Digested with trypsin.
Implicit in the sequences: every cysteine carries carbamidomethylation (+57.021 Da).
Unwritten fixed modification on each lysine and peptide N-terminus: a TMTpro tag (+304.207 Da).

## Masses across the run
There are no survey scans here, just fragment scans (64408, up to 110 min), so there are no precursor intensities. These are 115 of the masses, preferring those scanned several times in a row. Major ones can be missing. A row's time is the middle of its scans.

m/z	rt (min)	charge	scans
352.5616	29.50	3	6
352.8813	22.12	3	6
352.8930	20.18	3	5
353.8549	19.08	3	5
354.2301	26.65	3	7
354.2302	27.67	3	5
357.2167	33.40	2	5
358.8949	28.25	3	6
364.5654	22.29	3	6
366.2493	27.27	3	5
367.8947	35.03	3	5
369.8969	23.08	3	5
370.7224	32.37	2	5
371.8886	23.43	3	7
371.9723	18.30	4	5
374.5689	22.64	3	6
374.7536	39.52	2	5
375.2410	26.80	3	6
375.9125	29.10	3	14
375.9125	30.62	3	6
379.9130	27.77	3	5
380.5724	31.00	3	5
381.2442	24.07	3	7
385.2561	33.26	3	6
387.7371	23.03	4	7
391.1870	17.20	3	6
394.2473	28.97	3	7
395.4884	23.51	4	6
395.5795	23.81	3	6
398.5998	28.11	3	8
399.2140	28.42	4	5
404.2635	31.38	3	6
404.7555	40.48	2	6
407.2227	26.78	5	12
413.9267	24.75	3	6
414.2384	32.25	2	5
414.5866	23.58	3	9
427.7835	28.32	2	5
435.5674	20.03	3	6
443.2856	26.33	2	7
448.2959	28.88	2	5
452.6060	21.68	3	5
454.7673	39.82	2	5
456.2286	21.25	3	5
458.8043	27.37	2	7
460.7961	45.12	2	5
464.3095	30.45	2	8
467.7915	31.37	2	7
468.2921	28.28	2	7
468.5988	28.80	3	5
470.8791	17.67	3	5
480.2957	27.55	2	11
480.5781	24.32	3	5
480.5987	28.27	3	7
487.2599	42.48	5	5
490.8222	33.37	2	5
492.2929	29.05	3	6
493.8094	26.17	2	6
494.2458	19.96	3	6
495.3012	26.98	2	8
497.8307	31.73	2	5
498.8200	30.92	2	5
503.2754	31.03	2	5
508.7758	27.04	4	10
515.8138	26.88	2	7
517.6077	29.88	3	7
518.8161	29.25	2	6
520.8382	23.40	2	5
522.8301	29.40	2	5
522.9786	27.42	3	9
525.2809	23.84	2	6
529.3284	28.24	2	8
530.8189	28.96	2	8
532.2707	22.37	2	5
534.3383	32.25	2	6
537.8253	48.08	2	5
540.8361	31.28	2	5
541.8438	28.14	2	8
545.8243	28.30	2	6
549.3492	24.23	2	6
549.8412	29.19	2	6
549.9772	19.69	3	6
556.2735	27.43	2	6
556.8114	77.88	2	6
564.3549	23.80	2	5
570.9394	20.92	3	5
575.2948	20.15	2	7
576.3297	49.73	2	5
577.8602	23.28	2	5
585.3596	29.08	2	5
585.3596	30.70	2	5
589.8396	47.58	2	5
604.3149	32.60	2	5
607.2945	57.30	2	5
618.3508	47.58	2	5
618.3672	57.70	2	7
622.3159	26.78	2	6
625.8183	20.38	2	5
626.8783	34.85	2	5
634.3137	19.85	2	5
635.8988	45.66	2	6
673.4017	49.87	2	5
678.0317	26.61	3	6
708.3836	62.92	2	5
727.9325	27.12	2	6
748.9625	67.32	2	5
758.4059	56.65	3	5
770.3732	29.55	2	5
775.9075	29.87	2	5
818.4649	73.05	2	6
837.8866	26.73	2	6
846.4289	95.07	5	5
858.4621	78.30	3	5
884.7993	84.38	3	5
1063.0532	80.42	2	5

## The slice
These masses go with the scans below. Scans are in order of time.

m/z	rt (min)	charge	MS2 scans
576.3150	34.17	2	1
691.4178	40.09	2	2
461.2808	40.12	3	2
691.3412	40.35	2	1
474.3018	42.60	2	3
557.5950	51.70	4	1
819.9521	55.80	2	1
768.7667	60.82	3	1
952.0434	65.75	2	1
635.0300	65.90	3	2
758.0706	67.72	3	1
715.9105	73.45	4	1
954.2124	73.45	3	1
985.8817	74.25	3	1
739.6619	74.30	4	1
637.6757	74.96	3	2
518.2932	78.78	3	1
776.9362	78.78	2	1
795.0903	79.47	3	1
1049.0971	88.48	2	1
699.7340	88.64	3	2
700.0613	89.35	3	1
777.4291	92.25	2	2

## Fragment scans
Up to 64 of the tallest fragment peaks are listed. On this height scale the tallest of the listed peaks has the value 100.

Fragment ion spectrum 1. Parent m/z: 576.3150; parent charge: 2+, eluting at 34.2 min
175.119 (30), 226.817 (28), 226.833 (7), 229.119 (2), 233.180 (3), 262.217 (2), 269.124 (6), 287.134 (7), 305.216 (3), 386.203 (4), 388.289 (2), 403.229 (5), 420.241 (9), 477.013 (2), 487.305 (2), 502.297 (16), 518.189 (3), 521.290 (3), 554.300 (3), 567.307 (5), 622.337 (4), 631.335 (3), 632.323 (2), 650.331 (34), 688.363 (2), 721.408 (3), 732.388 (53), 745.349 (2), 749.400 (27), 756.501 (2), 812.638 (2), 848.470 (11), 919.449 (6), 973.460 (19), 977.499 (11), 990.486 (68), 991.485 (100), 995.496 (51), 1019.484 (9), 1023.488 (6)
Top hit: DTEVVER (99%)
Peak labels:
175.119 30 y1
226.817 28 ?
226.833 7 ?
229.119 2 int EV
233.180 3 ?
262.217 2 ?
269.124 6 ?
287.134 7 y2-NH3
305.216 3 intact tag
386.203 4 y3-NH3
388.289 2 ?
403.229 5 y3
420.241 9 b1
477.013 2 ?
487.305 2 ?
502.297 16 y4
518.189 3 ?
521.290 3 b2
554.300 3 ?
567.307 5 precursor-H2O++
622.337 4 a3
631.335 3 y5
632.323 2 b3-H2O
650.331 34 b3
688.363 2 ?
721.408 3 a4
732.388 53 y6
745.349 2 ?
749.400 27 b4
756.501 2 ?
812.638 2 ?
848.470 11 b5
919.449 6 ?
973.460 19 ?
977.499 11 ?
990.486 68 ?
991.485 100 ?
995.496 51 ?
1019.484 9 ?
1023.488 6 ?

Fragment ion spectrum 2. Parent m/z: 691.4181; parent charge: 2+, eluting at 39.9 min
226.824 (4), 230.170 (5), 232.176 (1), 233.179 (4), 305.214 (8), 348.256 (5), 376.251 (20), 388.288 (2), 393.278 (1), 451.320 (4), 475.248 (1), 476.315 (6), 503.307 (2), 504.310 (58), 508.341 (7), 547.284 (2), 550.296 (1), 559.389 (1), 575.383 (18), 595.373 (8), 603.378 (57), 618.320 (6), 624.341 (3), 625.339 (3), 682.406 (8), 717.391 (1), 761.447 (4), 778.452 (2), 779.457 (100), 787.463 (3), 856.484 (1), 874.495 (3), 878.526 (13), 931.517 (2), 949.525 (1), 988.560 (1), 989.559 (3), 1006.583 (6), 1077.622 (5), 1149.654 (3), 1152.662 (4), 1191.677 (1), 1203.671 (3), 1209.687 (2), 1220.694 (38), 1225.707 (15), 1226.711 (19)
Top hit: AQVPSSGK (99%)
Peak labels:
226.824 4 ?
230.170 5 ?
232.176 1 ?
233.179 4 ?
305.214 8 intact tag
348.256 5 a1
376.251 20 b1
388.288 2 ?
393.278 1 ?
451.320 4 y1
475.248 1 ?
476.315 6 a2
503.307 2 ?
504.310 58 b2
508.341 7 y2
547.284 2 ?
550.296 1 ?
559.389 1 ?
575.383 18 a3
595.373 8 y3
603.378 57 b3
618.320 6 ?
624.341 3 ?
625.339 3 ?
682.406 8 y4
717.391 1 ?
761.447 4 y5-H2O
778.452 2 ?
779.457 100 y5
787.463 3 b5
856.484 1 b6-H2O
874.495 3 b6
878.526 13 y6
931.517 2 b7
949.525 1 ?
988.560 1 ?
989.559 3 y7-NH3
1006.583 6 y7
1077.622 5 ?
1149.654 3 ?
1152.662 4 ?
1191.677 1 ?
1203.671 3 ?
1209.687 2 ?
1220.694 38 ?
1225.707 15 ?
1226.711 19 ?

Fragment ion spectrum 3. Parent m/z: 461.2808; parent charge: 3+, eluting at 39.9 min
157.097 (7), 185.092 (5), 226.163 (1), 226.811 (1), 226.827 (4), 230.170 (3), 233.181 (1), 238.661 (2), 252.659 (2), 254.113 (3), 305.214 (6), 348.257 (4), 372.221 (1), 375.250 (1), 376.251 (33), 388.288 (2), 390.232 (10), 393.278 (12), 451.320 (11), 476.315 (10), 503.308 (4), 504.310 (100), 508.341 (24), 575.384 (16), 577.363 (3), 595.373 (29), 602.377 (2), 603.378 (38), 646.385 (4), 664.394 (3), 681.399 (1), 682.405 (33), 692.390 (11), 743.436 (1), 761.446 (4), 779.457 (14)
The same neutral mass as scan 2, at another charge and at about the same time. Recurring here: that scan's b1, b2, b3, y1, y2, y3, y4 and y5.
Top hit: AQVPSSGK (99%)
Peak labels:
157.097 7 int PS-CO
185.092 5 int PS
226.163 1 y1++
226.811 1 ?
226.827 4 ?
230.170 3 ?
233.181 1 ?
238.661 2 ?
252.659 2 ?
254.113 3 ?
305.214 6 intact tag
348.257 4 a1
372.221 1 ?
375.250 1 ?
376.251 33 b1
388.288 2 ?
390.232 10 y5++
393.278 12 ?
451.320 11 y1
476.315 10 a2
503.308 4 ?
504.310 100 b2
508.341 24 y2
575.384 16 a3
577.363 3 y3-H2O
595.373 29 y3
602.377 2 ?
603.378 38 b3
646.385 4 ?
664.394 3 y4-H2O
681.399 1 ?
682.405 33 y4
692.390 11 ?
743.436 1 ?
761.446 4 y5-H2O
779.457 14 y5

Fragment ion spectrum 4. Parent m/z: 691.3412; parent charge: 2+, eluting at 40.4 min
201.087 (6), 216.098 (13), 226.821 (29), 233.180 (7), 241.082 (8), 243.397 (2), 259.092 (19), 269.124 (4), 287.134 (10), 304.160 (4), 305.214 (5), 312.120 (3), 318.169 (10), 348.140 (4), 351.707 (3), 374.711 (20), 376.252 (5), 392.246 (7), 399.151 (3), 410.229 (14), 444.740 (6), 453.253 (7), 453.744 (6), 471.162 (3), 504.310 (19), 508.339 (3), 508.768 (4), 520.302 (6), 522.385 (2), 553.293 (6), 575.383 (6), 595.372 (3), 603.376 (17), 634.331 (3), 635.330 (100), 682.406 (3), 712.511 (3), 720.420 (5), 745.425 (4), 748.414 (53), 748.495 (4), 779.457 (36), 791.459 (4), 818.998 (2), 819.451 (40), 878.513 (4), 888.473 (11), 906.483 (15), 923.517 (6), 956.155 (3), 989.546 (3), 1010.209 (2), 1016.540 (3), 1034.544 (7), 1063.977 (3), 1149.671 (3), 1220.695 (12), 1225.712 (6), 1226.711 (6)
Top hit: SQDLASQAEE (99%)
Peak labels:
201.087 6 int AE
216.098 13 int SQ
226.821 29 ?
233.180 7 ?
241.082 8 ?
243.397 2 ?
259.092 19 y2-H2O
269.124 4 int ASQ-H2O
287.134 10 int ASQ
304.160 4 ?
305.214 5 intact tag
312.120 3 ?
318.169 10 ?
348.140 4 y3
351.707 3 ?
374.711 20 ?
376.252 5 ?
392.246 7 b1
399.151 3 ?
410.229 14 ?
444.740 6 ?
453.253 7 ?
453.744 6 ?
471.162 3 ?
504.310 19 ?
508.339 3 ?
508.768 4 ?
520.302 6 b2
522.385 2 ?
553.293 6 ?
575.383 6 ?
595.372 3 ?
603.376 17 ?
634.331 3 ?
635.330 100 b3
682.406 3 ?
712.511 3 ?
720.420 5 a4
745.425 4 ?
748.414 53 b4
748.495 4 ?
779.457 36 ?
791.459 4 a5
818.998 2 ?
819.451 40 b5
878.513 4 ?
888.473 11 b6-H2O
906.483 15 b6
923.517 6 ?
956.155 3 ?
989.546 3 ?
1010.209 2 ?
1016.540 3 b7-H2O
1034.544 7 b7
1063.977 3 ?
1149.671 3 ?
1220.695 12 ?
1225.712 6 ?
1226.711 6 ?

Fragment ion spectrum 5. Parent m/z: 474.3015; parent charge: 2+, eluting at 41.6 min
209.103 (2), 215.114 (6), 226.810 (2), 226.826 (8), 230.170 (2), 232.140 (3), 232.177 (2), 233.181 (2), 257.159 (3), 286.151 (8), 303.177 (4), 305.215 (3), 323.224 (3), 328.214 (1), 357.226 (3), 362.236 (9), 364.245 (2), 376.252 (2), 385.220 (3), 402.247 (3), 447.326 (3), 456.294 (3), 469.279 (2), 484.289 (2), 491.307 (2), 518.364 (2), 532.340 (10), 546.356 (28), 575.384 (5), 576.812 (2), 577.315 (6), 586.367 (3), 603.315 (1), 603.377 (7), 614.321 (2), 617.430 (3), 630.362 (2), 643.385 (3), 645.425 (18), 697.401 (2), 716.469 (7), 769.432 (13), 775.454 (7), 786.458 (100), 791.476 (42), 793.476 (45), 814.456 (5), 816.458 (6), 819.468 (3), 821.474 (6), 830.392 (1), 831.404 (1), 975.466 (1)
Top hit: GLAVAGR (30%)
Peak labels:
209.103 2 ?
215.114 6 y2-NH3
226.810 2 ?
226.826 8 ?
230.170 2 ?
232.140 3 y2
232.177 2 ?
233.181 2 ?
257.159 3 ?
286.151 8 y3-NH3
303.177 4 y3
305.215 3 intact tag
323.224 3 ?
328.214 1 ?
357.226 3 ?
362.236 9 b1
364.245 2 ?
376.252 2 ?
385.220 3 y4-NH3
402.247 3 y4
447.326 3 a2
456.294 3 ?
469.279 2 ?
484.289 2 ?
491.307 2 ?
518.364 2 a3
532.340 10 ?
546.356 28 b3
575.384 5 ?
576.812 2 ?
577.315 6 ?
586.367 3 y6
603.315 1 ?
603.377 7 ?
614.321 2 ?
617.430 3 a4
630.362 2 ?
643.385 3 ?
645.425 18 b4
697.401 2 ?
716.469 7 b5
769.432 13 ?
775.454 7 ?
786.458 100 ?
791.476 42 ?
793.476 45 ?
814.456 5 ?
816.458 6 ?
819.468 3 ?
821.474 6 ?
830.392 1 ?
831.404 1 ?
975.466 1 ?

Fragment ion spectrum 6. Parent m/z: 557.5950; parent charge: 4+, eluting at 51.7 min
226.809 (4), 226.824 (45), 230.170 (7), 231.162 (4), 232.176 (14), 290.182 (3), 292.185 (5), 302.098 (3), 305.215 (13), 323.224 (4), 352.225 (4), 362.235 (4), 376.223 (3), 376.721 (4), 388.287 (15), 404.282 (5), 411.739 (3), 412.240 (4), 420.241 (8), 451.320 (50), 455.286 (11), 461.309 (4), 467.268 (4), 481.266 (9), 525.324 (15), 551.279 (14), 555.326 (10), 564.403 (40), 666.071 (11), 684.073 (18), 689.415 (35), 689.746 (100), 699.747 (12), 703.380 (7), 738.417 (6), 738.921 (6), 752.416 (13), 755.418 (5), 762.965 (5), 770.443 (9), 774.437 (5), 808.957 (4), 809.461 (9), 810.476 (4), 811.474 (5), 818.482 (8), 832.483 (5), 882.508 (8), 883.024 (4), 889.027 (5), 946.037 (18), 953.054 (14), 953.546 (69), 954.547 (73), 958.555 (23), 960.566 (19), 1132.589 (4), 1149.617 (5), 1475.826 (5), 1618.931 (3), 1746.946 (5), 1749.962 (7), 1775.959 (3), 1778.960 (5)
Top hit: RLEEEGNKVLK (99%)
Peak labels:
226.809 4 ?
226.824 45 ?
230.170 7 ?
231.162 4 b1++
232.176 14 ?
290.182 3 ?
292.185 5 ?
302.098 3 ?
305.215 13 intact tag
323.224 4 ?
352.225 4 b3++
362.235 4 ?
376.223 3 ?
376.721 4 ?
388.287 15 ?
404.282 5 ?
411.739 3 ?
412.240 4 ?
420.241 8 ?
451.320 50 y1
455.286 11 ?
461.309 4 ?
467.268 4 ?
481.266 9 b5++
525.324 15 ?
551.279 14 ?
555.326 10 b9+++
564.403 40 y2
666.071 11 ?
684.073 18 ?
689.415 35 ?
689.746 100 ?
699.747 12 ?
703.380 7 ?
738.417 6 ?
738.921 6 ?
752.416 13 ?
755.418 5 ?
762.965 5 y8++
770.443 9 ?
774.437 5 b8-NH3++
808.957 4 ?
809.461 9 ?
810.476 4 ?
811.474 5 ?
818.482 8 y9-H2O++
832.483 5 b4
882.508 8 ?
883.024 4 ?
889.027 5 b10++
946.037 18 ?
953.054 14 ?
953.546 69 ?
954.547 73 ?
958.555 23 ?
960.566 19 ?
1132.589 4 b7
1149.617 5 ?
1475.826 5 ?
1618.931 3 ?
1746.946 5 ?
1749.962 7 ?
1775.959 3 ?
1778.960 5 ?

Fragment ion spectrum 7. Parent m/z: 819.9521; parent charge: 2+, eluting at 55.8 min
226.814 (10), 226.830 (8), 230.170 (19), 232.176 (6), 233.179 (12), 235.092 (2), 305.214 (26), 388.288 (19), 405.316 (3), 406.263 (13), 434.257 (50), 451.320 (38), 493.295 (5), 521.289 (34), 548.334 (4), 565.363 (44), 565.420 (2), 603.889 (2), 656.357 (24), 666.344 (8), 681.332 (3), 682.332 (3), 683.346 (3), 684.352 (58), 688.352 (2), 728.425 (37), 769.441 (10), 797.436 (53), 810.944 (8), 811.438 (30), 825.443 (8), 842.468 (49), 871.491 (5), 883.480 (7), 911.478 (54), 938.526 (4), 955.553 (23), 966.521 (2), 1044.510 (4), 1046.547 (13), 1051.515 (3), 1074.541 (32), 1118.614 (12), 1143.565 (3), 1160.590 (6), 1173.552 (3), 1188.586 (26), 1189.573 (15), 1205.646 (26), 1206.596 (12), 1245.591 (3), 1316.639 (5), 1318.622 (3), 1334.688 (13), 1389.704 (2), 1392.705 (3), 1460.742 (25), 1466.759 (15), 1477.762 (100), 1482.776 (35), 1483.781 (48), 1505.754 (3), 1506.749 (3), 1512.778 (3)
Top hit: ESYLNYNK (99%)
Peak labels:
226.814 10 ?
226.830 8 ?
230.170 19 ?
232.176 6 ?
233.179 12 ?
235.092 2 ?
305.214 26 intact tag
388.288 19 ?
405.316 3 ?
406.263 13 a1
434.257 50 b1
451.320 38 y1
493.295 5 a2
521.289 34 b2
548.334 4 y2-NH3
565.363 44 y2
565.420 2 ?
603.889 2 ?
656.357 24 a3
666.344 8 b3-H2O
681.332 3 ?
682.332 3 ?
683.346 3 ?
684.352 58 b3
688.352 2 ?
728.425 37 y3
769.441 10 a4
797.436 53 b4
810.944 8 precursor-H2O++
811.438 30 precursor-NH3++
825.443 8 y4-NH3
842.468 49 y4
871.491 5 ?
883.480 7 a5
911.478 54 b5
938.526 4 y5-NH3
955.553 23 y5
966.521 2 ?
1044.510 4 ?
1046.547 13 a6
1051.515 3 ?
1074.541 32 b6
1118.614 12 y6
1143.565 3 ?
1160.590 6 a7
1173.552 3 ?
1188.586 26 b7
1189.573 15 ?
1205.646 26 y7
1206.596 12 ?
1245.591 3 ?
1316.639 5 ?
1318.622 3 ?
1334.688 13 ?
1389.704 2 ?
1392.705 3 ?
1460.742 25 ?
1466.759 15 ?
1477.762 100 ?
1482.776 35 ?
1483.781 48 ?
1505.754 3 ?
1506.749 3 ?
1512.778 3 ?

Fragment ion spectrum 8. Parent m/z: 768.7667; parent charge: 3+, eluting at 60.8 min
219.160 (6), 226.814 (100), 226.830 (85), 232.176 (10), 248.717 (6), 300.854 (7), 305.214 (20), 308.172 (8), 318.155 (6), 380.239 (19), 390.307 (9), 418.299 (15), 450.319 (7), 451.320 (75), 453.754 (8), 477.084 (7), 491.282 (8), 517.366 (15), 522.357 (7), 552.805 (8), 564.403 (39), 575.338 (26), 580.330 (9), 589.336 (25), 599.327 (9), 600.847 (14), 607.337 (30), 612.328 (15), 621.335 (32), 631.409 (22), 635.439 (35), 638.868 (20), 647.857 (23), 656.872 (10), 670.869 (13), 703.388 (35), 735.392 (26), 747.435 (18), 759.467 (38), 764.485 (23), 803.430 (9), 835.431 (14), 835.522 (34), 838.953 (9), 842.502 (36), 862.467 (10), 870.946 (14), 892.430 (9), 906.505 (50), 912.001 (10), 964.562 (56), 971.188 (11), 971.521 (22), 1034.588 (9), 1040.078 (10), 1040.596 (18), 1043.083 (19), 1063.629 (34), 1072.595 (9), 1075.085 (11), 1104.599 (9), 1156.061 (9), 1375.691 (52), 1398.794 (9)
Top hit: LVNAGM(+15.99)PTHVEAEALK (99%)
Peak labels:
219.160 6 ?
226.814 100 ?
226.830 85 ?
232.176 10 ?
248.717 6 ?
300.854 7 ?
305.214 20 intact tag
308.172 8 ?
318.155 6 ?
380.239 19 ?
390.307 9 a1
418.299 15 b1
450.319 7 ?
451.320 75 y1
453.754 8 ?
477.084 7 ?
491.282 8 ?
517.366 15 b2
522.357 7 ?
552.805 8 ?
564.403 39 y2
575.338 26 ?
580.330 9 ?
589.336 25 ?
599.327 9 ?
600.847 14 y8++
607.337 30 ?
612.328 15 b9-H2O++
621.335 32 b9++
631.409 22 b3
635.439 35 y3
638.868 20 ?
647.857 23 ?
656.872 10 ?
670.869 13 b10++
703.388 35 ?
735.392 26 b11++
747.435 18 precursor-CH4SO+++
759.467 38 b5
764.485 23 y4
803.430 9 ?
835.431 14 b13++
835.522 34 y5
838.953 9 ?
842.502 36 b6-CH4SO
862.467 10 ?
870.946 14 b14++
892.430 9 ?
906.505 50 b6
912.001 10 ?
964.562 56 y6
971.188 11 ?
971.521 22 ?
1034.588 9 ?
1040.078 10 ?
1040.596 18 ?
1043.083 19 ?
1063.629 34 y7
1072.595 9 ?
1075.085 11 ?
1104.599 9 b8
1156.061 9 ?
1375.691 52 ?
1398.794 9 y10

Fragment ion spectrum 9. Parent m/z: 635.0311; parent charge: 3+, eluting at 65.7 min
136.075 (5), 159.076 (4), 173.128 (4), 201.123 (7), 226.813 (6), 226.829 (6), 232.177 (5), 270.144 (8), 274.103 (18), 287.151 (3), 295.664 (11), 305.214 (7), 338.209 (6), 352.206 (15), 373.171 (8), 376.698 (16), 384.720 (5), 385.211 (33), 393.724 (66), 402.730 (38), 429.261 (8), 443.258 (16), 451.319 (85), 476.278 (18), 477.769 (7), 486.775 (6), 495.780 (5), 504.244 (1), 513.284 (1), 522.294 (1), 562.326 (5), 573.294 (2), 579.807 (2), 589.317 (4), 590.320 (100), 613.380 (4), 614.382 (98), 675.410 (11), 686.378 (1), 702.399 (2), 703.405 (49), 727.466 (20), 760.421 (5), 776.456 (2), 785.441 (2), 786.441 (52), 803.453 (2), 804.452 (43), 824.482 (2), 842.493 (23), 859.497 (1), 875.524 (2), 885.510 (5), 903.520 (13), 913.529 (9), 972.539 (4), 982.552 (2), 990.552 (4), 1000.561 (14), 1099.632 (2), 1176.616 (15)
Top hit: GNNLTVSADLYK (99%)
Peak labels:
136.075 5 immonium Y
159.076 4 int SA
173.128 4 int TV-CO
201.123 7 int TV
226.813 6 ?
226.829 6 ?
232.177 5 ?
270.144 8 ?
274.103 18 int SAD
287.151 3 ?
295.664 11 ?
305.214 7 intact tag
338.209 6 ?
352.206 15 ?
373.171 8 int VSAD
376.698 16 ?
384.720 5 ?
385.211 33 ?
393.724 66 ?
402.730 38 ?
429.261 8 ?
443.258 16 ?
451.319 85 y1
476.278 18 b2
477.769 7 ?
486.775 6 ?
495.780 5 ?
504.244 1 ?
513.284 1 ?
522.294 1 ?
562.326 5 a3
573.294 2 b3-NH3
579.807 2 ?
589.317 4 ?
590.320 100 b3
613.380 4 ?
614.382 98 y2
675.410 11 a4
686.378 1 b4-NH3
702.399 2 ?
703.405 49 b4
727.466 20 y3
760.421 5 ?
776.456 2 a5
785.441 2 ?
786.441 52 b5-H2O
803.453 2 ?
804.452 43 b5
824.482 2 y4-H2O
842.493 23 y4
859.497 1 ?
875.524 2 a6
885.510 5 b6-H2O
903.520 13 b6
913.529 9 y5
972.539 4 b7-H2O
982.552 2 y6-H2O
990.552 4 b7
1000.561 14 y6
1099.632 2 y7
1176.616 15 b9

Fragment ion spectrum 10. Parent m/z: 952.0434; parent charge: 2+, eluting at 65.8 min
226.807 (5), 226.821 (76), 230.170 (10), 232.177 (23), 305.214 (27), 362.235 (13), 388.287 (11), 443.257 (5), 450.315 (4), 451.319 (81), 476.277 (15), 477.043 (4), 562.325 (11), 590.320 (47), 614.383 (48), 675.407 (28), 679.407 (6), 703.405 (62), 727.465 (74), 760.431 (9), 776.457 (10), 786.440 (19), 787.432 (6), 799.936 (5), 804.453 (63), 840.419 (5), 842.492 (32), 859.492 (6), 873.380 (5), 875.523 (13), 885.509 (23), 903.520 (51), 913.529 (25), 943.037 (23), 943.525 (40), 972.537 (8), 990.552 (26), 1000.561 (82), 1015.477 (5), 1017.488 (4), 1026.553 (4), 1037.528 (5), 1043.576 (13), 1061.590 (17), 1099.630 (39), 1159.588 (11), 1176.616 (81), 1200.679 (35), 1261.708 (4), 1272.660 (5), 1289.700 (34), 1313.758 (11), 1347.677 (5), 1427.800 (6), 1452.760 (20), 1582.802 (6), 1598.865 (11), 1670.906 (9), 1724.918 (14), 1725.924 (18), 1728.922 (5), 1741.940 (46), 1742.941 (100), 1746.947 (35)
The same neutral mass as scan 9, at another charge and at about the same time. Shared peaks include that scan's b9, y1, y2, y3, y4, y5, y6 and y7.
Top hit: GNNLTVSADLYK (99%)
Peak labels:
226.807 5 ?
226.821 76 ?
230.170 10 ?
232.177 23 ?
305.214 27 intact tag
362.235 13 b1
388.287 11 ?
443.257 5 ?
450.315 4 ?
451.319 81 y1
476.277 15 b2
477.043 4 ?
562.325 11 a3
590.320 47 b3
614.383 48 y2
675.407 28 a4
679.407 6 ?
703.405 62 b4
727.465 74 y3
760.431 9 ?
776.457 10 a5
786.440 19 b5-H2O
787.432 6 b5-NH3
799.936 5 ?
804.453 63 b5
840.419 5 ?
842.492 32 y4
859.492 6 ?
873.380 5 ?
875.523 13 a6
885.509 23 b6-H2O
903.520 51 b6
913.529 25 y5
943.037 23 precursor-H2O++
943.525 40 precursor-NH3++
972.537 8 b7-H2O
990.552 26 b7
1000.561 82 y6
1015.477 5 ?
1017.488 4 ?
1026.553 4 ?
1037.528 5 ?
1043.576 13 b8-H2O
1061.590 17 b8
1099.630 39 y7
1159.588 11 b9-NH3
1176.616 81 b9
1200.679 35 y8
1261.708 4 a10
1272.660 5 ?
1289.700 34 b10
1313.758 11 y9
1347.677 5 ?
1427.800 6 y10
1452.760 20 b11
1582.802 6 ?
1598.865 11 ?
1670.906 9 ?
1724.918 14 ?
1725.924 18 ?
1728.922 5 ?
1741.940 46 ?
1742.941 100 ?
1746.947 35 ?

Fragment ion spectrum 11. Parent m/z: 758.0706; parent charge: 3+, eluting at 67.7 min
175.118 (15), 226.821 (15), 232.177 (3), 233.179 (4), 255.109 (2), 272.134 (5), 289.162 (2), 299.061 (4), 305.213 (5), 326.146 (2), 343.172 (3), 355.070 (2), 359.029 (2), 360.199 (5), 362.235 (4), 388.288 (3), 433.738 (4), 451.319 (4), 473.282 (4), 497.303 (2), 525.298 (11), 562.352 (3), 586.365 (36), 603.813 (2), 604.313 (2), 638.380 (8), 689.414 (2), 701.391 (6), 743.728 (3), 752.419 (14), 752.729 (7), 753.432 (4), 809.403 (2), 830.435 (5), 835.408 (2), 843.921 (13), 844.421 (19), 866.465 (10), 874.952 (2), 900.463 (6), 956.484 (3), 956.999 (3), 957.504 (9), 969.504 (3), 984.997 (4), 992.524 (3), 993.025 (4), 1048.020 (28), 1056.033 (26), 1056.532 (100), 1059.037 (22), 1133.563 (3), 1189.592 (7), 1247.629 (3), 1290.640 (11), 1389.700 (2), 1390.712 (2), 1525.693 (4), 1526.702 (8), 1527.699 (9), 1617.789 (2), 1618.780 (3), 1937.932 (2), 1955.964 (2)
Top hit: GYLNNVTGYREDLLANR (99%)
Peak labels:
175.118 15 y1
226.821 15 ?
232.177 3 ?
233.179 4 ?
255.109 2 ?
272.134 5 y2-NH3
289.162 2 y2
299.061 4 ?
305.213 5 intact tag
326.146 2 ?
343.172 3 y3-NH3
355.070 2 ?
359.029 2 ?
360.199 5 y3
362.235 4 b1
388.288 3 ?
433.738 4 ?
451.319 4 ?
473.282 4 y4
497.303 2 a2
525.298 11 b2
562.352 3 ?
586.365 36 y5
603.813 2 y10++
604.313 2 y10++ isotope
638.380 8 b3
689.414 2 ?
701.391 6 y6
743.728 3 ?
752.419 14 b4
752.729 7 ?
753.432 4 ?
809.403 2 y14-NH3++
830.435 5 y7
835.408 2 b12-NH3++
843.921 13 b12++
844.421 19 b12++ isotope
866.465 10 b5
874.952 2 ?
900.463 6 b13++
956.484 3 ?
956.999 3 b14++
957.504 9 ?
969.504 3 y8-NH3
984.997 4 ?
992.524 3 b15++
993.025 4 b15++ isotope
1048.020 28 ?
1056.033 26 ?
1056.532 100 ?
1059.037 22 ?
1133.563 3 ?
1189.592 7 y10-NH3
1247.629 3 ?
1290.640 11 y11-NH3
1389.700 2 y12-NH3
1390.712 2 y12-NH3 isotope
1525.693 4 ?
1526.702 8 ?
1527.699 9 ?
1617.789 2 y14-NH3
1618.780 3 y14-NH3 isotope
1937.932 2 ?
1955.964 2 ?

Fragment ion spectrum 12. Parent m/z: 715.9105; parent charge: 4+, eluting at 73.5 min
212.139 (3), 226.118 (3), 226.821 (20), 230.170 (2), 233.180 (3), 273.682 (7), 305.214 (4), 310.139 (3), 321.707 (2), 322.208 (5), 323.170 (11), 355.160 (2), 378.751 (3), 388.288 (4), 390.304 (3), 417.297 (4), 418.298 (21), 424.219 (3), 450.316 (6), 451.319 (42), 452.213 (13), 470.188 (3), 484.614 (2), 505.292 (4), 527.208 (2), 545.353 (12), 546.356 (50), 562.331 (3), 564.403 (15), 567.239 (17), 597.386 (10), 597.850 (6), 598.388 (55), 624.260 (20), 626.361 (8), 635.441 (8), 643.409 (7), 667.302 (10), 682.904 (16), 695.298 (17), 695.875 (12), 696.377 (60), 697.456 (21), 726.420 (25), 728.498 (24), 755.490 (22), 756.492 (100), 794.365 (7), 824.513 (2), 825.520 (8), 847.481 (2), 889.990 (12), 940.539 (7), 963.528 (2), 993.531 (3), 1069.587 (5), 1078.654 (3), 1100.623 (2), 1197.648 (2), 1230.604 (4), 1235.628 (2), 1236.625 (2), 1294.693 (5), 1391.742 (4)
Top hit: AEADKAGLSPTEFTAQALK (99%)
Peak labels:
212.139 3 ?
226.118 3 ?
226.821 20 ?
230.170 2 ?
233.180 3 ?
273.682 7 ?
305.214 4 intact tag
310.139 3 ?
321.707 2 ?
322.208 5 ?
323.170 11 ?
355.160 2 ?
378.751 3 ?
388.288 4 ?
390.304 3 ?
417.297 4 ?
418.298 21 ?
424.219 3 ?
450.316 6 ?
451.319 42 y1
452.213 13 ?
470.188 3 ?
484.614 2 ?
505.292 4 b2
527.208 2 ?
545.353 12 ?
546.356 50 ?
562.331 3 b5++
564.403 15 y2
567.239 17 ?
597.386 10 ?
597.850 6 b6++
598.388 55 ?
624.260 20 ?
626.361 8 b7++
635.441 8 y3
643.409 7 ?
667.302 10 ?
682.904 16 b8++
695.298 17 ?
695.875 12 ?
696.377 60 ?
697.456 21 ?
726.420 25 b9++
728.498 24 ?
755.490 22 ?
756.492 100 ?
794.365 7 ?
824.513 2 ?
825.520 8 ?
847.481 2 ?
889.990 12 b12++
940.539 7 ?
963.528 2 b13++
993.531 3 ?
1069.587 5 ?
1078.654 3 ?
1100.623 2 ?
1197.648 2 ?
1230.604 4 ?
1235.628 2 ?
1236.625 2 ?
1294.693 5 ?
1391.742 4 ?
Probably mixed in: IQPLPPQEDGAVFK (3+), giving b2 = 546.36; y2 = 598.39; b3 = 643.41; y3 = 697.46; b4 = 756.49; y6 = 940.54; y7 = 1069.59; b7 = 1078.65; y8 = 1197.65; y9 = 1294.69; y10 = 1391.74

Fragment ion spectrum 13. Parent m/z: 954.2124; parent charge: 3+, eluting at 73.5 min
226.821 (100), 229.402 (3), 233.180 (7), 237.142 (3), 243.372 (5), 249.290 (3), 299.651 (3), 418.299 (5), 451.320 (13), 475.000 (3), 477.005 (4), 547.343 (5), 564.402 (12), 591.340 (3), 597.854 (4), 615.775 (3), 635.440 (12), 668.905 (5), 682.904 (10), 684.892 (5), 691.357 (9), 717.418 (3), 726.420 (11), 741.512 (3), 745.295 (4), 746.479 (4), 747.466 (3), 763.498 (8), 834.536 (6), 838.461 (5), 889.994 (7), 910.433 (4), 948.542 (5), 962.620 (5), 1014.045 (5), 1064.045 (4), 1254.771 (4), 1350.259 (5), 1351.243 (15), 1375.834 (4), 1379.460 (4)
The same neutral mass as scan 12, in a different charge state and at about the same time. Recurring here: scan 12's b6++, b8++, b9++, b12++, y1, y2 and y3.
Top hit: AEADKAGLSPTEFTAQALK (99%)
Peak labels:
226.821 100 ?
229.402 3 ?
233.180 7 ?
237.142 3 ?
243.372 5 ?
249.290 3 ?
299.651 3 ?
418.299 5 ?
451.320 13 y1
475.000 3 ?
477.005 4 ?
547.343 5 ?
564.402 12 y2
591.340 3 ?
597.854 4 b6++
615.775 3 ?
635.440 12 y3
668.905 5 ?
682.904 10 b8++
684.892 5 ?
691.357 9 b4
717.418 3 b9-H2O++
726.420 11 b9++
741.512 3 ?
745.295 4 ?
746.479 4 y4-NH3
747.466 3 ?
763.498 8 y4
834.536 6 y5
838.461 5 ?
889.994 7 b12++
910.433 4 ?
948.542 5 precursor-NH3+++
962.620 5 ?
1014.045 5 b14++
1064.045 4 ?
1254.771 4 ?
1350.259 5 ?
1351.243 15 ?
1375.834 4 ?
1379.460 4 ?

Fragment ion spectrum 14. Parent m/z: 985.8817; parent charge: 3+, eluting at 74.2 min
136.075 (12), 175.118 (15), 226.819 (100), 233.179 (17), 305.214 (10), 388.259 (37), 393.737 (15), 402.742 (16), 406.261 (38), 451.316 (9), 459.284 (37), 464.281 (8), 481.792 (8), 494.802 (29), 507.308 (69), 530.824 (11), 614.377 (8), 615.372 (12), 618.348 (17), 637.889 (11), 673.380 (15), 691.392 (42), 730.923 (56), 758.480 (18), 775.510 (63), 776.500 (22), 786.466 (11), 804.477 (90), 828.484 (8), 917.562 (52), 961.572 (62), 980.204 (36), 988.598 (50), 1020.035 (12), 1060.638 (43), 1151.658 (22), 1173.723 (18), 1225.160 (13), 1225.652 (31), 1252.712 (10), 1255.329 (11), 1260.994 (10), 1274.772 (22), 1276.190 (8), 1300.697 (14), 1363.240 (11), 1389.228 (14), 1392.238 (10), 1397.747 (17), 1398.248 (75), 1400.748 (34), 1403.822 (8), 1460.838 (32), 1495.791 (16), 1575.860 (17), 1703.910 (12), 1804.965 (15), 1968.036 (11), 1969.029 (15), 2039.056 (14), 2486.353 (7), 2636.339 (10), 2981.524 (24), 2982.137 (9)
Top hit: TTPSIIAYTQDGETLVGQ(+0.98)PAKR (98%)
Peak labels:
136.075 12 immonium Y
175.118 15 y1
226.819 100 ?
233.179 17 ?
305.214 10 intact tag
388.259 37 y4++
393.737 15 ?
402.742 16 ?
406.261 38 b1
451.316 9 ?
459.284 37 ?
464.281 8 ?
481.792 8 ?
494.802 29 ?
507.308 69 b2
530.824 11 y7++
614.377 8 ?
615.372 12 ?
618.348 17 ?
637.889 11 y9++
673.380 15 b4-H2O
691.392 42 b4
730.923 56 y11++
758.480 18 y4-NH3
775.510 63 y4
776.500 22 ?
786.466 11 b5-H2O
804.477 90 b5
828.484 8 ?
917.562 52 b6
961.572 62 y6
980.204 36 precursor-NH3+++
988.598 50 b7
1020.035 12 y16++
1060.638 43 y7
1151.658 22 b8
1173.723 18 y8
1225.160 13 y20++
1225.652 31 y20++ isotope
1252.712 10 b9
1255.329 11 ?
1260.994 10 ?
1274.772 22 y9
1276.190 8 ?
1300.697 14 ?
1363.240 11 ?
1389.228 14 ?
1392.238 10 ?
1397.747 17 ?
1398.248 75 ?
1400.748 34 ?
1403.822 8 y10
1460.838 32 y11
1495.791 16 b11
1575.860 17 y12
1703.910 12 y13
1804.965 15 y14
1968.036 11 y15
1969.029 15 y15 isotope
2039.056 14 y16
2486.353 7 ?
2636.339 10 ?
2981.524 24 ?
2982.137 9 ?

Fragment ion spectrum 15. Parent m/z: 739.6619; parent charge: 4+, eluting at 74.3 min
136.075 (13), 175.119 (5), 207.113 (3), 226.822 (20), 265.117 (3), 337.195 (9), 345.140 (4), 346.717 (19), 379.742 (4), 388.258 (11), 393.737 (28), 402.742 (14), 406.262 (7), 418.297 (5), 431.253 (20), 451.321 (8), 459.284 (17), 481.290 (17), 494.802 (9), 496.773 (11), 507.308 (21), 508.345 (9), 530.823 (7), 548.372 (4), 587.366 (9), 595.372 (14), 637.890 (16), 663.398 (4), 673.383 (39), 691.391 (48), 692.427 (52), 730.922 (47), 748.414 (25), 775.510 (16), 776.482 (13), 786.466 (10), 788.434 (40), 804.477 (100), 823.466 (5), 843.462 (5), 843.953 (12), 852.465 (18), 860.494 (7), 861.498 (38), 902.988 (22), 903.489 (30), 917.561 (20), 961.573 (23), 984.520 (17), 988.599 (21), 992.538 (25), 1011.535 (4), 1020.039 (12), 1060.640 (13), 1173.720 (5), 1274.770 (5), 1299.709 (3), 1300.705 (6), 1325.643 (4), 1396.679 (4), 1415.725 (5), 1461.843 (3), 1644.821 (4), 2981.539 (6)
The same neutral mass as scan 14, at another charge and at about the same time. Shared peaks include that scan's y6, y7, y7++, y8, y9, y9++, y11++ and y16++.
Top hit: TTPSIIAYTQDGETLVGQ(+0.98)PAKR (95%)
Peak labels:
136.075 13 immonium Y
175.119 5 y1
207.113 3 ?
226.822 20 y3+++
265.117 3 int YT
337.195 9 ?
345.140 4 int TQD
346.717 19 ?
379.742 4 y4-NH3++
388.258 11 y4++
393.737 28 ?
402.742 14 ?
406.262 7 b1
418.297 5 ?
431.253 20 ?
451.321 8 ?
459.284 17 ?
481.290 17 y6++
494.802 9 ?
496.773 11 ?
507.308 21 b2
508.345 9 ?
530.823 7 y7++
548.372 4 ?
587.366 9 y8++
595.372 14 ?
637.890 16 y9++
663.398 4 a4
673.383 39 b4-H2O
691.391 48 b4
692.427 52 ?
730.922 47 y11++
748.414 25 ?
775.510 16 y4
776.482 13 a5
786.466 10 b5-H2O
788.434 40 y12++
804.477 100 b5
823.466 5 ?
843.462 5 y13-H2O++
843.953 12 y13-NH3++
852.465 18 y13++
860.494 7 ?
861.498 38 ?
902.988 22 y14++
903.489 30 y14++ isotope
917.561 20 b6
961.573 23 y6
984.520 17 y15++
988.599 21 b7
992.538 25 ?
1011.535 4 ?
1020.039 12 y16++
1060.640 13 y7
1173.720 5 y8
1274.770 5 y9
1299.709 3 ?
1300.705 6 ?
1325.643 4 ?
1396.679 4 ?
1415.725 5 ?
1461.843 3 ?
1644.821 4 ?
2981.539 6 ?

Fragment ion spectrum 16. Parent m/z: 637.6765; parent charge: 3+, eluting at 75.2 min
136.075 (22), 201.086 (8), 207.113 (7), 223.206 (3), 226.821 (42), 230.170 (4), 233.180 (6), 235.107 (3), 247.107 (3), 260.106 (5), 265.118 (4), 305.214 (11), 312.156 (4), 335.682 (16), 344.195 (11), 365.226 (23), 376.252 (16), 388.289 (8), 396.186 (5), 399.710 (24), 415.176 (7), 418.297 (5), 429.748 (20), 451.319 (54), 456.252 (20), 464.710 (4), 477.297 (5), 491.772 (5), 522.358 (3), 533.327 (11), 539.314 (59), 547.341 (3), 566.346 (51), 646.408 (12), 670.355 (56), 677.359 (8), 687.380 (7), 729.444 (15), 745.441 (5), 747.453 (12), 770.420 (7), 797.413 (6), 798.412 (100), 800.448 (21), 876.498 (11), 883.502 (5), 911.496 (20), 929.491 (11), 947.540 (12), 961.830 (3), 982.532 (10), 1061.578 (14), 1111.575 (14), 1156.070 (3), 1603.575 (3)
Top hit: AYMQLAEYADK (99%)
Peak labels:
136.075 22 immonium Y
201.086 8 int AE
207.113 7 int YA-CO
223.206 3 ?
226.821 42 ?
230.170 4 ?
233.180 6 ?
235.107 3 int YA
247.107 3 ?
260.106 5 int MQ
265.118 4 ?
305.214 11 intact tag
312.156 4 ?
335.682 16 ?
344.195 11 ?
365.226 23 ?
376.252 16 b1
388.289 8 ?
396.186 5 ?
399.710 24 ?
415.176 7 ?
418.297 5 ?
429.748 20 ?
451.319 54 y1
456.252 20 ?
464.710 4 ?
477.297 5 ?
491.772 5 ?
522.358 3 ?
533.327 11 ?
539.314 59 b2
547.341 3 ?
566.346 51 y2
646.408 12 ?
670.355 56 b3
677.359 8 ?
687.380 7 ?
729.444 15 ?
745.441 5 ?
747.453 12 ?
770.420 7 a4
797.413 6 ?
798.412 100 b4
800.448 21 y4
876.498 11 ?
883.502 5 a5
911.496 20 b5
929.491 11 y5
947.540 12 ?
961.830 3 ?
982.532 10 b6
1061.578 14 ?
1111.575 14 b7
1156.070 3 ?
1603.575 3 ?

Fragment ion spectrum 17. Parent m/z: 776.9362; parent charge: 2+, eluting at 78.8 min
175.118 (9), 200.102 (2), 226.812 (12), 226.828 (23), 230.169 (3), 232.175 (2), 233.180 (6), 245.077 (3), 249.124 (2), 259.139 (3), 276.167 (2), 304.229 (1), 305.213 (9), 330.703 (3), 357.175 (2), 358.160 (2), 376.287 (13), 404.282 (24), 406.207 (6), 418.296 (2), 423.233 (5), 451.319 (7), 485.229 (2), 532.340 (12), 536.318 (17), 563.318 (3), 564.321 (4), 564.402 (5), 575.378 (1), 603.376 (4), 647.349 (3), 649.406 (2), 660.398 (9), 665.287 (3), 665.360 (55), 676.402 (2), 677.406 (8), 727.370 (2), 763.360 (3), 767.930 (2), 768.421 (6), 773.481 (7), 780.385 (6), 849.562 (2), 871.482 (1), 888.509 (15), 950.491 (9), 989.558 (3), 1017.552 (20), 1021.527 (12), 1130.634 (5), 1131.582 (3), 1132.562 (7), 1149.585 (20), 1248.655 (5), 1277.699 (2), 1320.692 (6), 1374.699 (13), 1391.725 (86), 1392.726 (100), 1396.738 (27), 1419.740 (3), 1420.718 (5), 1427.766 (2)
Top hit: VQAGLDEIFTR (99%)
Peak labels:
175.118 9 y1
200.102 2 int QA
226.812 12 ?
226.828 23 ?
230.169 3 ?
232.175 2 ?
233.180 6 ?
245.077 3 int DE
249.124 2 int FT
259.139 3 y2-NH3
276.167 2 y2
304.229 1 ?
305.213 9 intact tag
330.703 3 ?
357.175 2 int AGLD
358.160 2 int LDE
376.287 13 a1
404.282 24 b1
406.207 6 y3-NH3
418.296 2 ?
423.233 5 y3
451.319 7 ?
485.229 2 ?
532.340 12 b2
536.318 17 y4
563.318 3 ?
564.321 4 ?
564.402 5 ?
575.378 1 a3
603.376 4 b3
647.349 3 y5-H2O
649.406 2 ?
660.398 9 b4
665.287 3 ?
665.360 55 y5
676.402 2 ?
677.406 8 ?
727.370 2 ?
763.360 3 y6-NH3
767.930 2 precursor-H2O++
768.421 6 precursor-NH3++
773.481 7 b5
780.385 6 y6
849.562 2 ?
871.482 1 b6-NH3
888.509 15 b6
950.491 9 y8
989.558 3 a7
1017.552 20 b7
1021.527 12 y9
1130.634 5 b8
1131.582 3 y10-H2O
1132.562 7 y10-NH3
1149.585 20 y10
1248.655 5 ?
1277.699 2 b9
1320.692 6 ?
1374.699 13 ?
1391.725 86 ?
1392.726 100 ?
1396.738 27 ?
1419.740 3 ?
1420.718 5 ?
1427.766 2 ?

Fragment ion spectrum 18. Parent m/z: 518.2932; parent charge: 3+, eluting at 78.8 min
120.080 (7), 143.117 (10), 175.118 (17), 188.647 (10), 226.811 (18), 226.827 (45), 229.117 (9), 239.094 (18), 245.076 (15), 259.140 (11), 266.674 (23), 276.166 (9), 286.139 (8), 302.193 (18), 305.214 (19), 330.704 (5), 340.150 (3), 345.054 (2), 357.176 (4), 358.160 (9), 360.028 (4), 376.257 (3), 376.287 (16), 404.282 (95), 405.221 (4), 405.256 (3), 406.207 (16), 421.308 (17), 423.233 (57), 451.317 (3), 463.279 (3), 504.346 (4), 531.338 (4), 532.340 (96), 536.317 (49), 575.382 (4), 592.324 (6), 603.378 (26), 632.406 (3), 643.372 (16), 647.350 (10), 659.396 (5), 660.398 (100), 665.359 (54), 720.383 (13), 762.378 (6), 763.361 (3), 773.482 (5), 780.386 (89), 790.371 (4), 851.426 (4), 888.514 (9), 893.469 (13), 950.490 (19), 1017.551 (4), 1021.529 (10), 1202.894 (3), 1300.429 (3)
Same neutral mass as scan 17, in a different charge state and at about the same time. Shared peaks include that scan's y1, y2, y3, y4, y5, y6, y8 and y9.
Top hit: VQAGLDEIFTR (99%)
Peak labels:
120.080 7 immonium F
143.117 10 ?
175.118 17 y1
188.647 10 ?
226.811 18 ?
226.827 45 ?
229.117 9 int LD
239.094 18 ?
245.076 15 int DE
259.140 11 y2-NH3
266.674 23 ?
276.166 9 y2
286.139 8 int GLD
302.193 18 ?
305.214 19 intact tag
330.704 5 ?
340.150 3 int LDE-H2O
345.054 2 ?
357.176 4 int AGLD
358.160 9 int LDE
360.028 4 ?
376.257 3 ?
376.287 16 a1
404.282 95 b1
405.221 4 y3-H2O
405.256 3 ?
406.207 16 y3-NH3
421.308 17 ?
423.233 57 y3
451.317 3 ?
463.279 3 ?
504.346 4 a2
531.338 4 ?
532.340 96 b2
536.317 49 y4
575.382 4 a3
592.324 6 ?
603.378 26 b3
632.406 3 a4
643.372 16 b4-NH3
647.350 10 y5-H2O
659.396 5 ?
660.398 100 b4
665.359 54 y5
720.383 13 ?
762.378 6 y6-H2O
763.361 3 y6-NH3
773.482 5 b5
780.386 89 y6
790.371 4 ?
851.426 4 ?
888.514 9 b6
893.469 13 y7
950.490 19 y8
1017.551 4 b7
1021.529 10 y9
1202.894 3 ?
1300.429 3 ?

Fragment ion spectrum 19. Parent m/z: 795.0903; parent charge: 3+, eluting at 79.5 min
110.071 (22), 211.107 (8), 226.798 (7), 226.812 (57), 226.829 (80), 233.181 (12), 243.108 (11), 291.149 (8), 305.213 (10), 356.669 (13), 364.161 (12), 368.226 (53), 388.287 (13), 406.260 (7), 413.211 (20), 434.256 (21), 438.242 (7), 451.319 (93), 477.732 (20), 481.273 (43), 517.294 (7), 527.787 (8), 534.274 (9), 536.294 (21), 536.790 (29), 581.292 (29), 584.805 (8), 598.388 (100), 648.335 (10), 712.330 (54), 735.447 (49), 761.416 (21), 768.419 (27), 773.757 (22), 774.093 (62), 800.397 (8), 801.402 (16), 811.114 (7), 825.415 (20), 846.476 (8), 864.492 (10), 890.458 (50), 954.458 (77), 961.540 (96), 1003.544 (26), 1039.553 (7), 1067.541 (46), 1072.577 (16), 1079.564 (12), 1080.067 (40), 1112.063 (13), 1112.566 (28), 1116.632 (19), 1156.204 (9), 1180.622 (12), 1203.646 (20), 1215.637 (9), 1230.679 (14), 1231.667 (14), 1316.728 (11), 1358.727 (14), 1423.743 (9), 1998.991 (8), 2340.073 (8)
Top hit: EM(+15.99)MLELINQPEHFK (98%)
Peak labels:
110.071 22 immonium H
211.107 8 ?
226.798 7 ?
226.812 57 ?
226.829 80 ?
233.181 12 ?
243.108 11 int NQ
291.149 8 ?
305.213 10 intact tag
356.669 13 ?
364.161 12 int PEH
368.226 53 y3++
388.287 13 ?
406.260 7 a1
413.211 20 ?
434.256 21 b1
438.242 7 ?
451.319 93 y1
477.732 20 ?
481.273 43 y5++
517.294 7 b2-CH4SO
527.787 8 ?
534.274 9 ?
536.294 21 y6-H2O++
536.790 29 y6-NH3++
581.292 29 b2
584.805 8 ?
598.388 100 y2
648.335 10 b3-CH4SO
712.330 54 b3
735.447 49 y3
761.416 21 b4-CH4SO
768.419 27 ?
773.757 22 precursor-CH4SO+++
774.093 62 ?
800.397 8 ?
801.402 16 ?
811.114 7 ?
825.415 20 b4
846.476 8 y4-H2O
864.492 10 y4
890.458 50 b5-CH4SO
954.458 77 b5
961.540 96 y5
1003.544 26 b6-CH4SO
1039.553 7 a6
1067.541 46 b6
1072.577 16 y6-NH3
1079.564 12 ?
1080.067 40 ?
1112.063 13 ?
1112.566 28 ?
1116.632 19 b7-CH4SO
1156.204 9 ?
1180.622 12 b7
1203.646 20 y7
1215.637 9 ?
1230.679 14 ?
1231.667 14 ?
1316.728 11 y8
1358.727 14 b9-CH4SO
1423.743 9 ?
1998.991 8 ?
2340.073 8 ?

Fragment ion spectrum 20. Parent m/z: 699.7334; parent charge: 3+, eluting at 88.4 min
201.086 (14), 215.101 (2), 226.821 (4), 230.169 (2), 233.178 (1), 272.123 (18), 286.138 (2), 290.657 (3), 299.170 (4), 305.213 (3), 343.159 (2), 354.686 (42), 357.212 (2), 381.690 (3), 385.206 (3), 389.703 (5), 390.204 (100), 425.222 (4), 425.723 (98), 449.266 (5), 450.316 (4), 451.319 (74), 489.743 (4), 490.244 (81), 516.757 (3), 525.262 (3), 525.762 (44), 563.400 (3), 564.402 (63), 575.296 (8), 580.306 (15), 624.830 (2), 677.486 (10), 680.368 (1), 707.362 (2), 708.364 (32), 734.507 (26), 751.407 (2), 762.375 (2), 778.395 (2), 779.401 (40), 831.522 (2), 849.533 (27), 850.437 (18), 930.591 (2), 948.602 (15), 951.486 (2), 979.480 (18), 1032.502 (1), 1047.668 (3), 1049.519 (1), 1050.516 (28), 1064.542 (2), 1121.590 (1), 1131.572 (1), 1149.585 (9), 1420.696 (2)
Top hit: SGMQAAEAVVDGLIK (99%)
Peak labels:
201.086 14 int AE
215.101 2 int VD
226.821 4 ?
230.169 2 ?
233.178 1 ?
272.123 18 int AAE
286.138 2 int DGL
290.657 3 ?
299.170 4 ?
305.213 3 intact tag
343.159 2 int AAEA
354.686 42 ?
357.212 2 ?
381.690 3 ?
385.206 3 int AVVD
389.703 5 ?
390.204 100 ?
425.222 4 ?
425.723 98 ?
449.266 5 b2
450.316 4 ?
451.319 74 y1
489.743 4 ?
490.244 81 ?
516.757 3 ?
525.262 3 ?
525.762 44 ?
563.400 3 ?
564.402 63 y2
575.296 8 ?
580.306 15 b3
624.830 2 ?
677.486 10 y3
680.368 1 a4
707.362 2 ?
708.364 32 b4
734.507 26 y4
751.407 2 a5
762.375 2 b5-NH3
778.395 2 ?
779.401 40 b5
831.522 2 y5-H2O
849.533 27 y5
850.437 18 b6
930.591 2 y6-H2O
948.602 15 y6
951.486 2 a7
979.480 18 b7
1032.502 1 b8-H2O
1047.668 3 y7
1049.519 1 ?
1050.516 28 b8
1064.542 2 ?
1121.590 1 a9
1131.572 1 b9-H2O
1149.585 9 b9
1420.696 2 b12

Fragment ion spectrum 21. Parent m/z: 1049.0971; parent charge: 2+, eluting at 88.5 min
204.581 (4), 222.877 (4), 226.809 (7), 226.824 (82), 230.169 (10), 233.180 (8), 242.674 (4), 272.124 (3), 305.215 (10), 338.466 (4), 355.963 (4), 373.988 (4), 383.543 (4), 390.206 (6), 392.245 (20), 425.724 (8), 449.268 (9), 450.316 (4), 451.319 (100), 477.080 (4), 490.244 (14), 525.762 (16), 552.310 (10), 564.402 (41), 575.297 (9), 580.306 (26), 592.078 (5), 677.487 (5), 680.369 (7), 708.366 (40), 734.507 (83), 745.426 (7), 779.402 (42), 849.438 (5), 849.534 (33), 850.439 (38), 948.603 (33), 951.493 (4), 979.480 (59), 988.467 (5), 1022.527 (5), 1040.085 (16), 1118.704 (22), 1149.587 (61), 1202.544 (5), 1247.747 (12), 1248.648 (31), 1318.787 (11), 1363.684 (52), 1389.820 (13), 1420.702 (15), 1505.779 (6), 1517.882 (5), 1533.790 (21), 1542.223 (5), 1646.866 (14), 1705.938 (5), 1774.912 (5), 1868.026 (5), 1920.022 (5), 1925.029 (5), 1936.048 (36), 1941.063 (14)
Same neutral mass as scan 20, at another charge and at about the same time. Shared peaks include that scan's b9, b12, y1, y2, y3, y4, y5 and y6.
Top hit: SGMQAAEAVVDGLIK (99%)
Peak labels:
204.581 4 ?
222.877 4 ?
226.809 7 ?
226.824 82 ?
230.169 10 ?
233.180 8 ?
242.674 4 ?
272.124 3 int AAE
305.215 10 intact tag
338.466 4 ?
355.963 4 ?
373.988 4 ?
383.543 4 ?
390.206 6 ?
392.245 20 b1
425.724 8 ?
449.268 9 b2
450.316 4 ?
451.319 100 y1
477.080 4 ?
490.244 14 ?
525.762 16 ?
552.310 10 a3
564.402 41 y2
575.297 9 ?
580.306 26 b3
592.078 5 ?
677.487 5 y3
680.369 7 a4
708.366 40 b4
734.507 83 y4
745.426 7 ?
779.402 42 b5
849.438 5 ?
849.534 33 y5
850.439 38 b6
948.603 33 y6
951.493 4 ?
979.480 59 b7
988.467 5 ?
1022.527 5 ?
1040.085 16 precursor-H2O++
1118.704 22 y8
1149.587 61 b9
1202.544 5 ?
1247.747 12 y9
1248.648 31 b10
1318.787 11 y10
1363.684 52 b11
1389.820 13 y11
1420.702 15 b12
1505.779 6 ?
1517.882 5 y12
1533.790 21 b13
1542.223 5 ?
1646.866 14 b14
1705.938 5 y14
1774.912 5 ?
1868.026 5 ?
1920.022 5 ?
1925.029 5 ?
1936.048 36 ?
1941.063 14 ?

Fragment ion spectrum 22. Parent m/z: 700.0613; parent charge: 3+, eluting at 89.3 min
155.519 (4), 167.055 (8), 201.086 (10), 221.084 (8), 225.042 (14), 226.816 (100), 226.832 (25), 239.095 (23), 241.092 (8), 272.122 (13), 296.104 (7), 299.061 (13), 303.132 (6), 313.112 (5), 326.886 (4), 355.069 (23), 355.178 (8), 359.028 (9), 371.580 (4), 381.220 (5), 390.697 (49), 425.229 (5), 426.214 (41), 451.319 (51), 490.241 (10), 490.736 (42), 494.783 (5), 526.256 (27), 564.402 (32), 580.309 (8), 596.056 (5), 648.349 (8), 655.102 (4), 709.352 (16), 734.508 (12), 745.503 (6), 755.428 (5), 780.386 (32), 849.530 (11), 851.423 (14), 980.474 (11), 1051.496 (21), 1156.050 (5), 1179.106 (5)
Relative to scan 21, the neutral mass is about 0.98 Da heavier. Shared peaks include that scan's b3, y1, y2, y4 and y5. Moved by the same mass: that scan's b4 to 709.35, b5 to 780.39, b6 to 851.42, b7 to 980.47.
Top hit: SGMQ(+0.98)AAEAVVDGLIK (99%)
Peak labels:
155.519 4 ?
167.055 8 ?
201.086 10 ?
221.084 8 ?
225.042 14 ?
226.816 100 ?
226.832 25 ?
239.095 23 ?
241.092 8 ?
272.122 13 int Q(+0.98)AA
296.104 7 ?
299.061 13 ?
303.132 6 ?
313.112 5 ?
326.886 4 ?
355.069 23 ?
355.178 8 ?
359.028 9 ?
371.580 4 ?
381.220 5 ?
390.697 49 ?
425.229 5 ?
426.214 41 ?
451.319 51 y1
490.241 10 ?
490.736 42 ?
494.783 5 ?
526.256 27 ?
564.402 32 y2
580.309 8 b3
596.056 5 ?
648.349 8 ?
655.102 4 ?
709.352 16 b4
734.508 12 y4
745.503 6 ?
755.428 5 ?
780.386 32 b5
849.530 11 y5
851.423 14 b6
980.474 11 b7
1051.496 21 b8
1156.050 5 ?
1179.106 5 ?

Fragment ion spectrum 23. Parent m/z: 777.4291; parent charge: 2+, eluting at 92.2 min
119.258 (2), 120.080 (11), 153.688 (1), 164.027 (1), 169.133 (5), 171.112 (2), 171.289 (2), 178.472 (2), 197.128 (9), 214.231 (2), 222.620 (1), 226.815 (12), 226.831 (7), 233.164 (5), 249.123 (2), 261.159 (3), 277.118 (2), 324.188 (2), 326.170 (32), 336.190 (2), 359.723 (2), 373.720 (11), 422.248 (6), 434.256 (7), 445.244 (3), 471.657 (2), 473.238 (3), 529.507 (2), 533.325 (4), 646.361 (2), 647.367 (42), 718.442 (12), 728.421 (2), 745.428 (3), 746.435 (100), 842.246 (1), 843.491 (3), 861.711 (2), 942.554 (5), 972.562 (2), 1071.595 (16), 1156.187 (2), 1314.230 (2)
Top hit: EVNVPVEFIGF (99%)
Peak labels:
119.258 2 ?
120.080 11 immonium F
153.688 1 ?
164.027 1 ?
169.133 5 int VP-CO
171.112 2 int IG
171.289 2 ?
178.472 2 ?
197.128 9 int VP
214.231 2 ?
222.620 1 ?
226.815 12 ?
226.831 7 ?
233.164 5 int FI-CO
249.123 2 int EF-CO
261.159 3 int FI
277.118 2 int EF
324.188 2 ?
326.170 32 int PVE
336.190 2 y3
359.723 2 ?
373.720 11 ?
422.248 6 ?
434.256 7 b1
445.244 3 ?
471.657 2 ?
473.238 3 int PVEF
529.507 2 ?
533.325 4 b2
646.361 2 ?
647.367 42 b3
718.442 12 a4
728.421 2 b4-H2O
745.428 3 ?
746.435 100 b4
842.246 1 ?
843.491 3 b5
861.711 2 ?
942.554 5 b6
972.562 2 ?
1071.595 16 b7
1156.187 2 ?
1314.230 2 ?

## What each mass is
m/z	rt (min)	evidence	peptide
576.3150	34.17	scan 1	DTEVVER
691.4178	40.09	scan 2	AQVPSSGK
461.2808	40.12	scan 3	AQVPSSGK
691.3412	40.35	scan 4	SQDLASQAEE
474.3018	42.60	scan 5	GLAVAGR (only a guess)
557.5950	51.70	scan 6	RLEEEGNKVLK
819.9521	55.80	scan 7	ESYLNYNK
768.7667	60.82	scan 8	LVNAGM(+15.99)PTHVEAEALK
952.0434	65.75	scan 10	GNNLTVSADLYK
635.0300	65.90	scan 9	GNNLTVSADLYK
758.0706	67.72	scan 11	GYLNNVTGYREDLLANR
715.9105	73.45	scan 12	AEADKAGLSPTEFTAQALK
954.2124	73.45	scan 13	AEADKAGLSPTEFTAQALK
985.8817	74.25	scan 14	TTPSIIAYTQDGETLVGQ(+0.98)PAKR
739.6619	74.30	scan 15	TTPSIIAYTQDGETLVGQ(+0.98)PAKR
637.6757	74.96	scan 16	AYMQLAEYADK
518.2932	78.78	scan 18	VQAGLDEIFTR
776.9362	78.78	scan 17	VQAGLDEIFTR
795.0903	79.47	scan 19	EM(+15.99)MLELINQPEHFK
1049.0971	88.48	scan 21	SGMQAAEAVVDGLIK
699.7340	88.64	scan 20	SGMQAAEAVVDGLIK
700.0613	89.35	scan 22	SGMQ(+0.98)AAEAVVDGLIK
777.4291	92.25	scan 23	EVNVPVEFIGF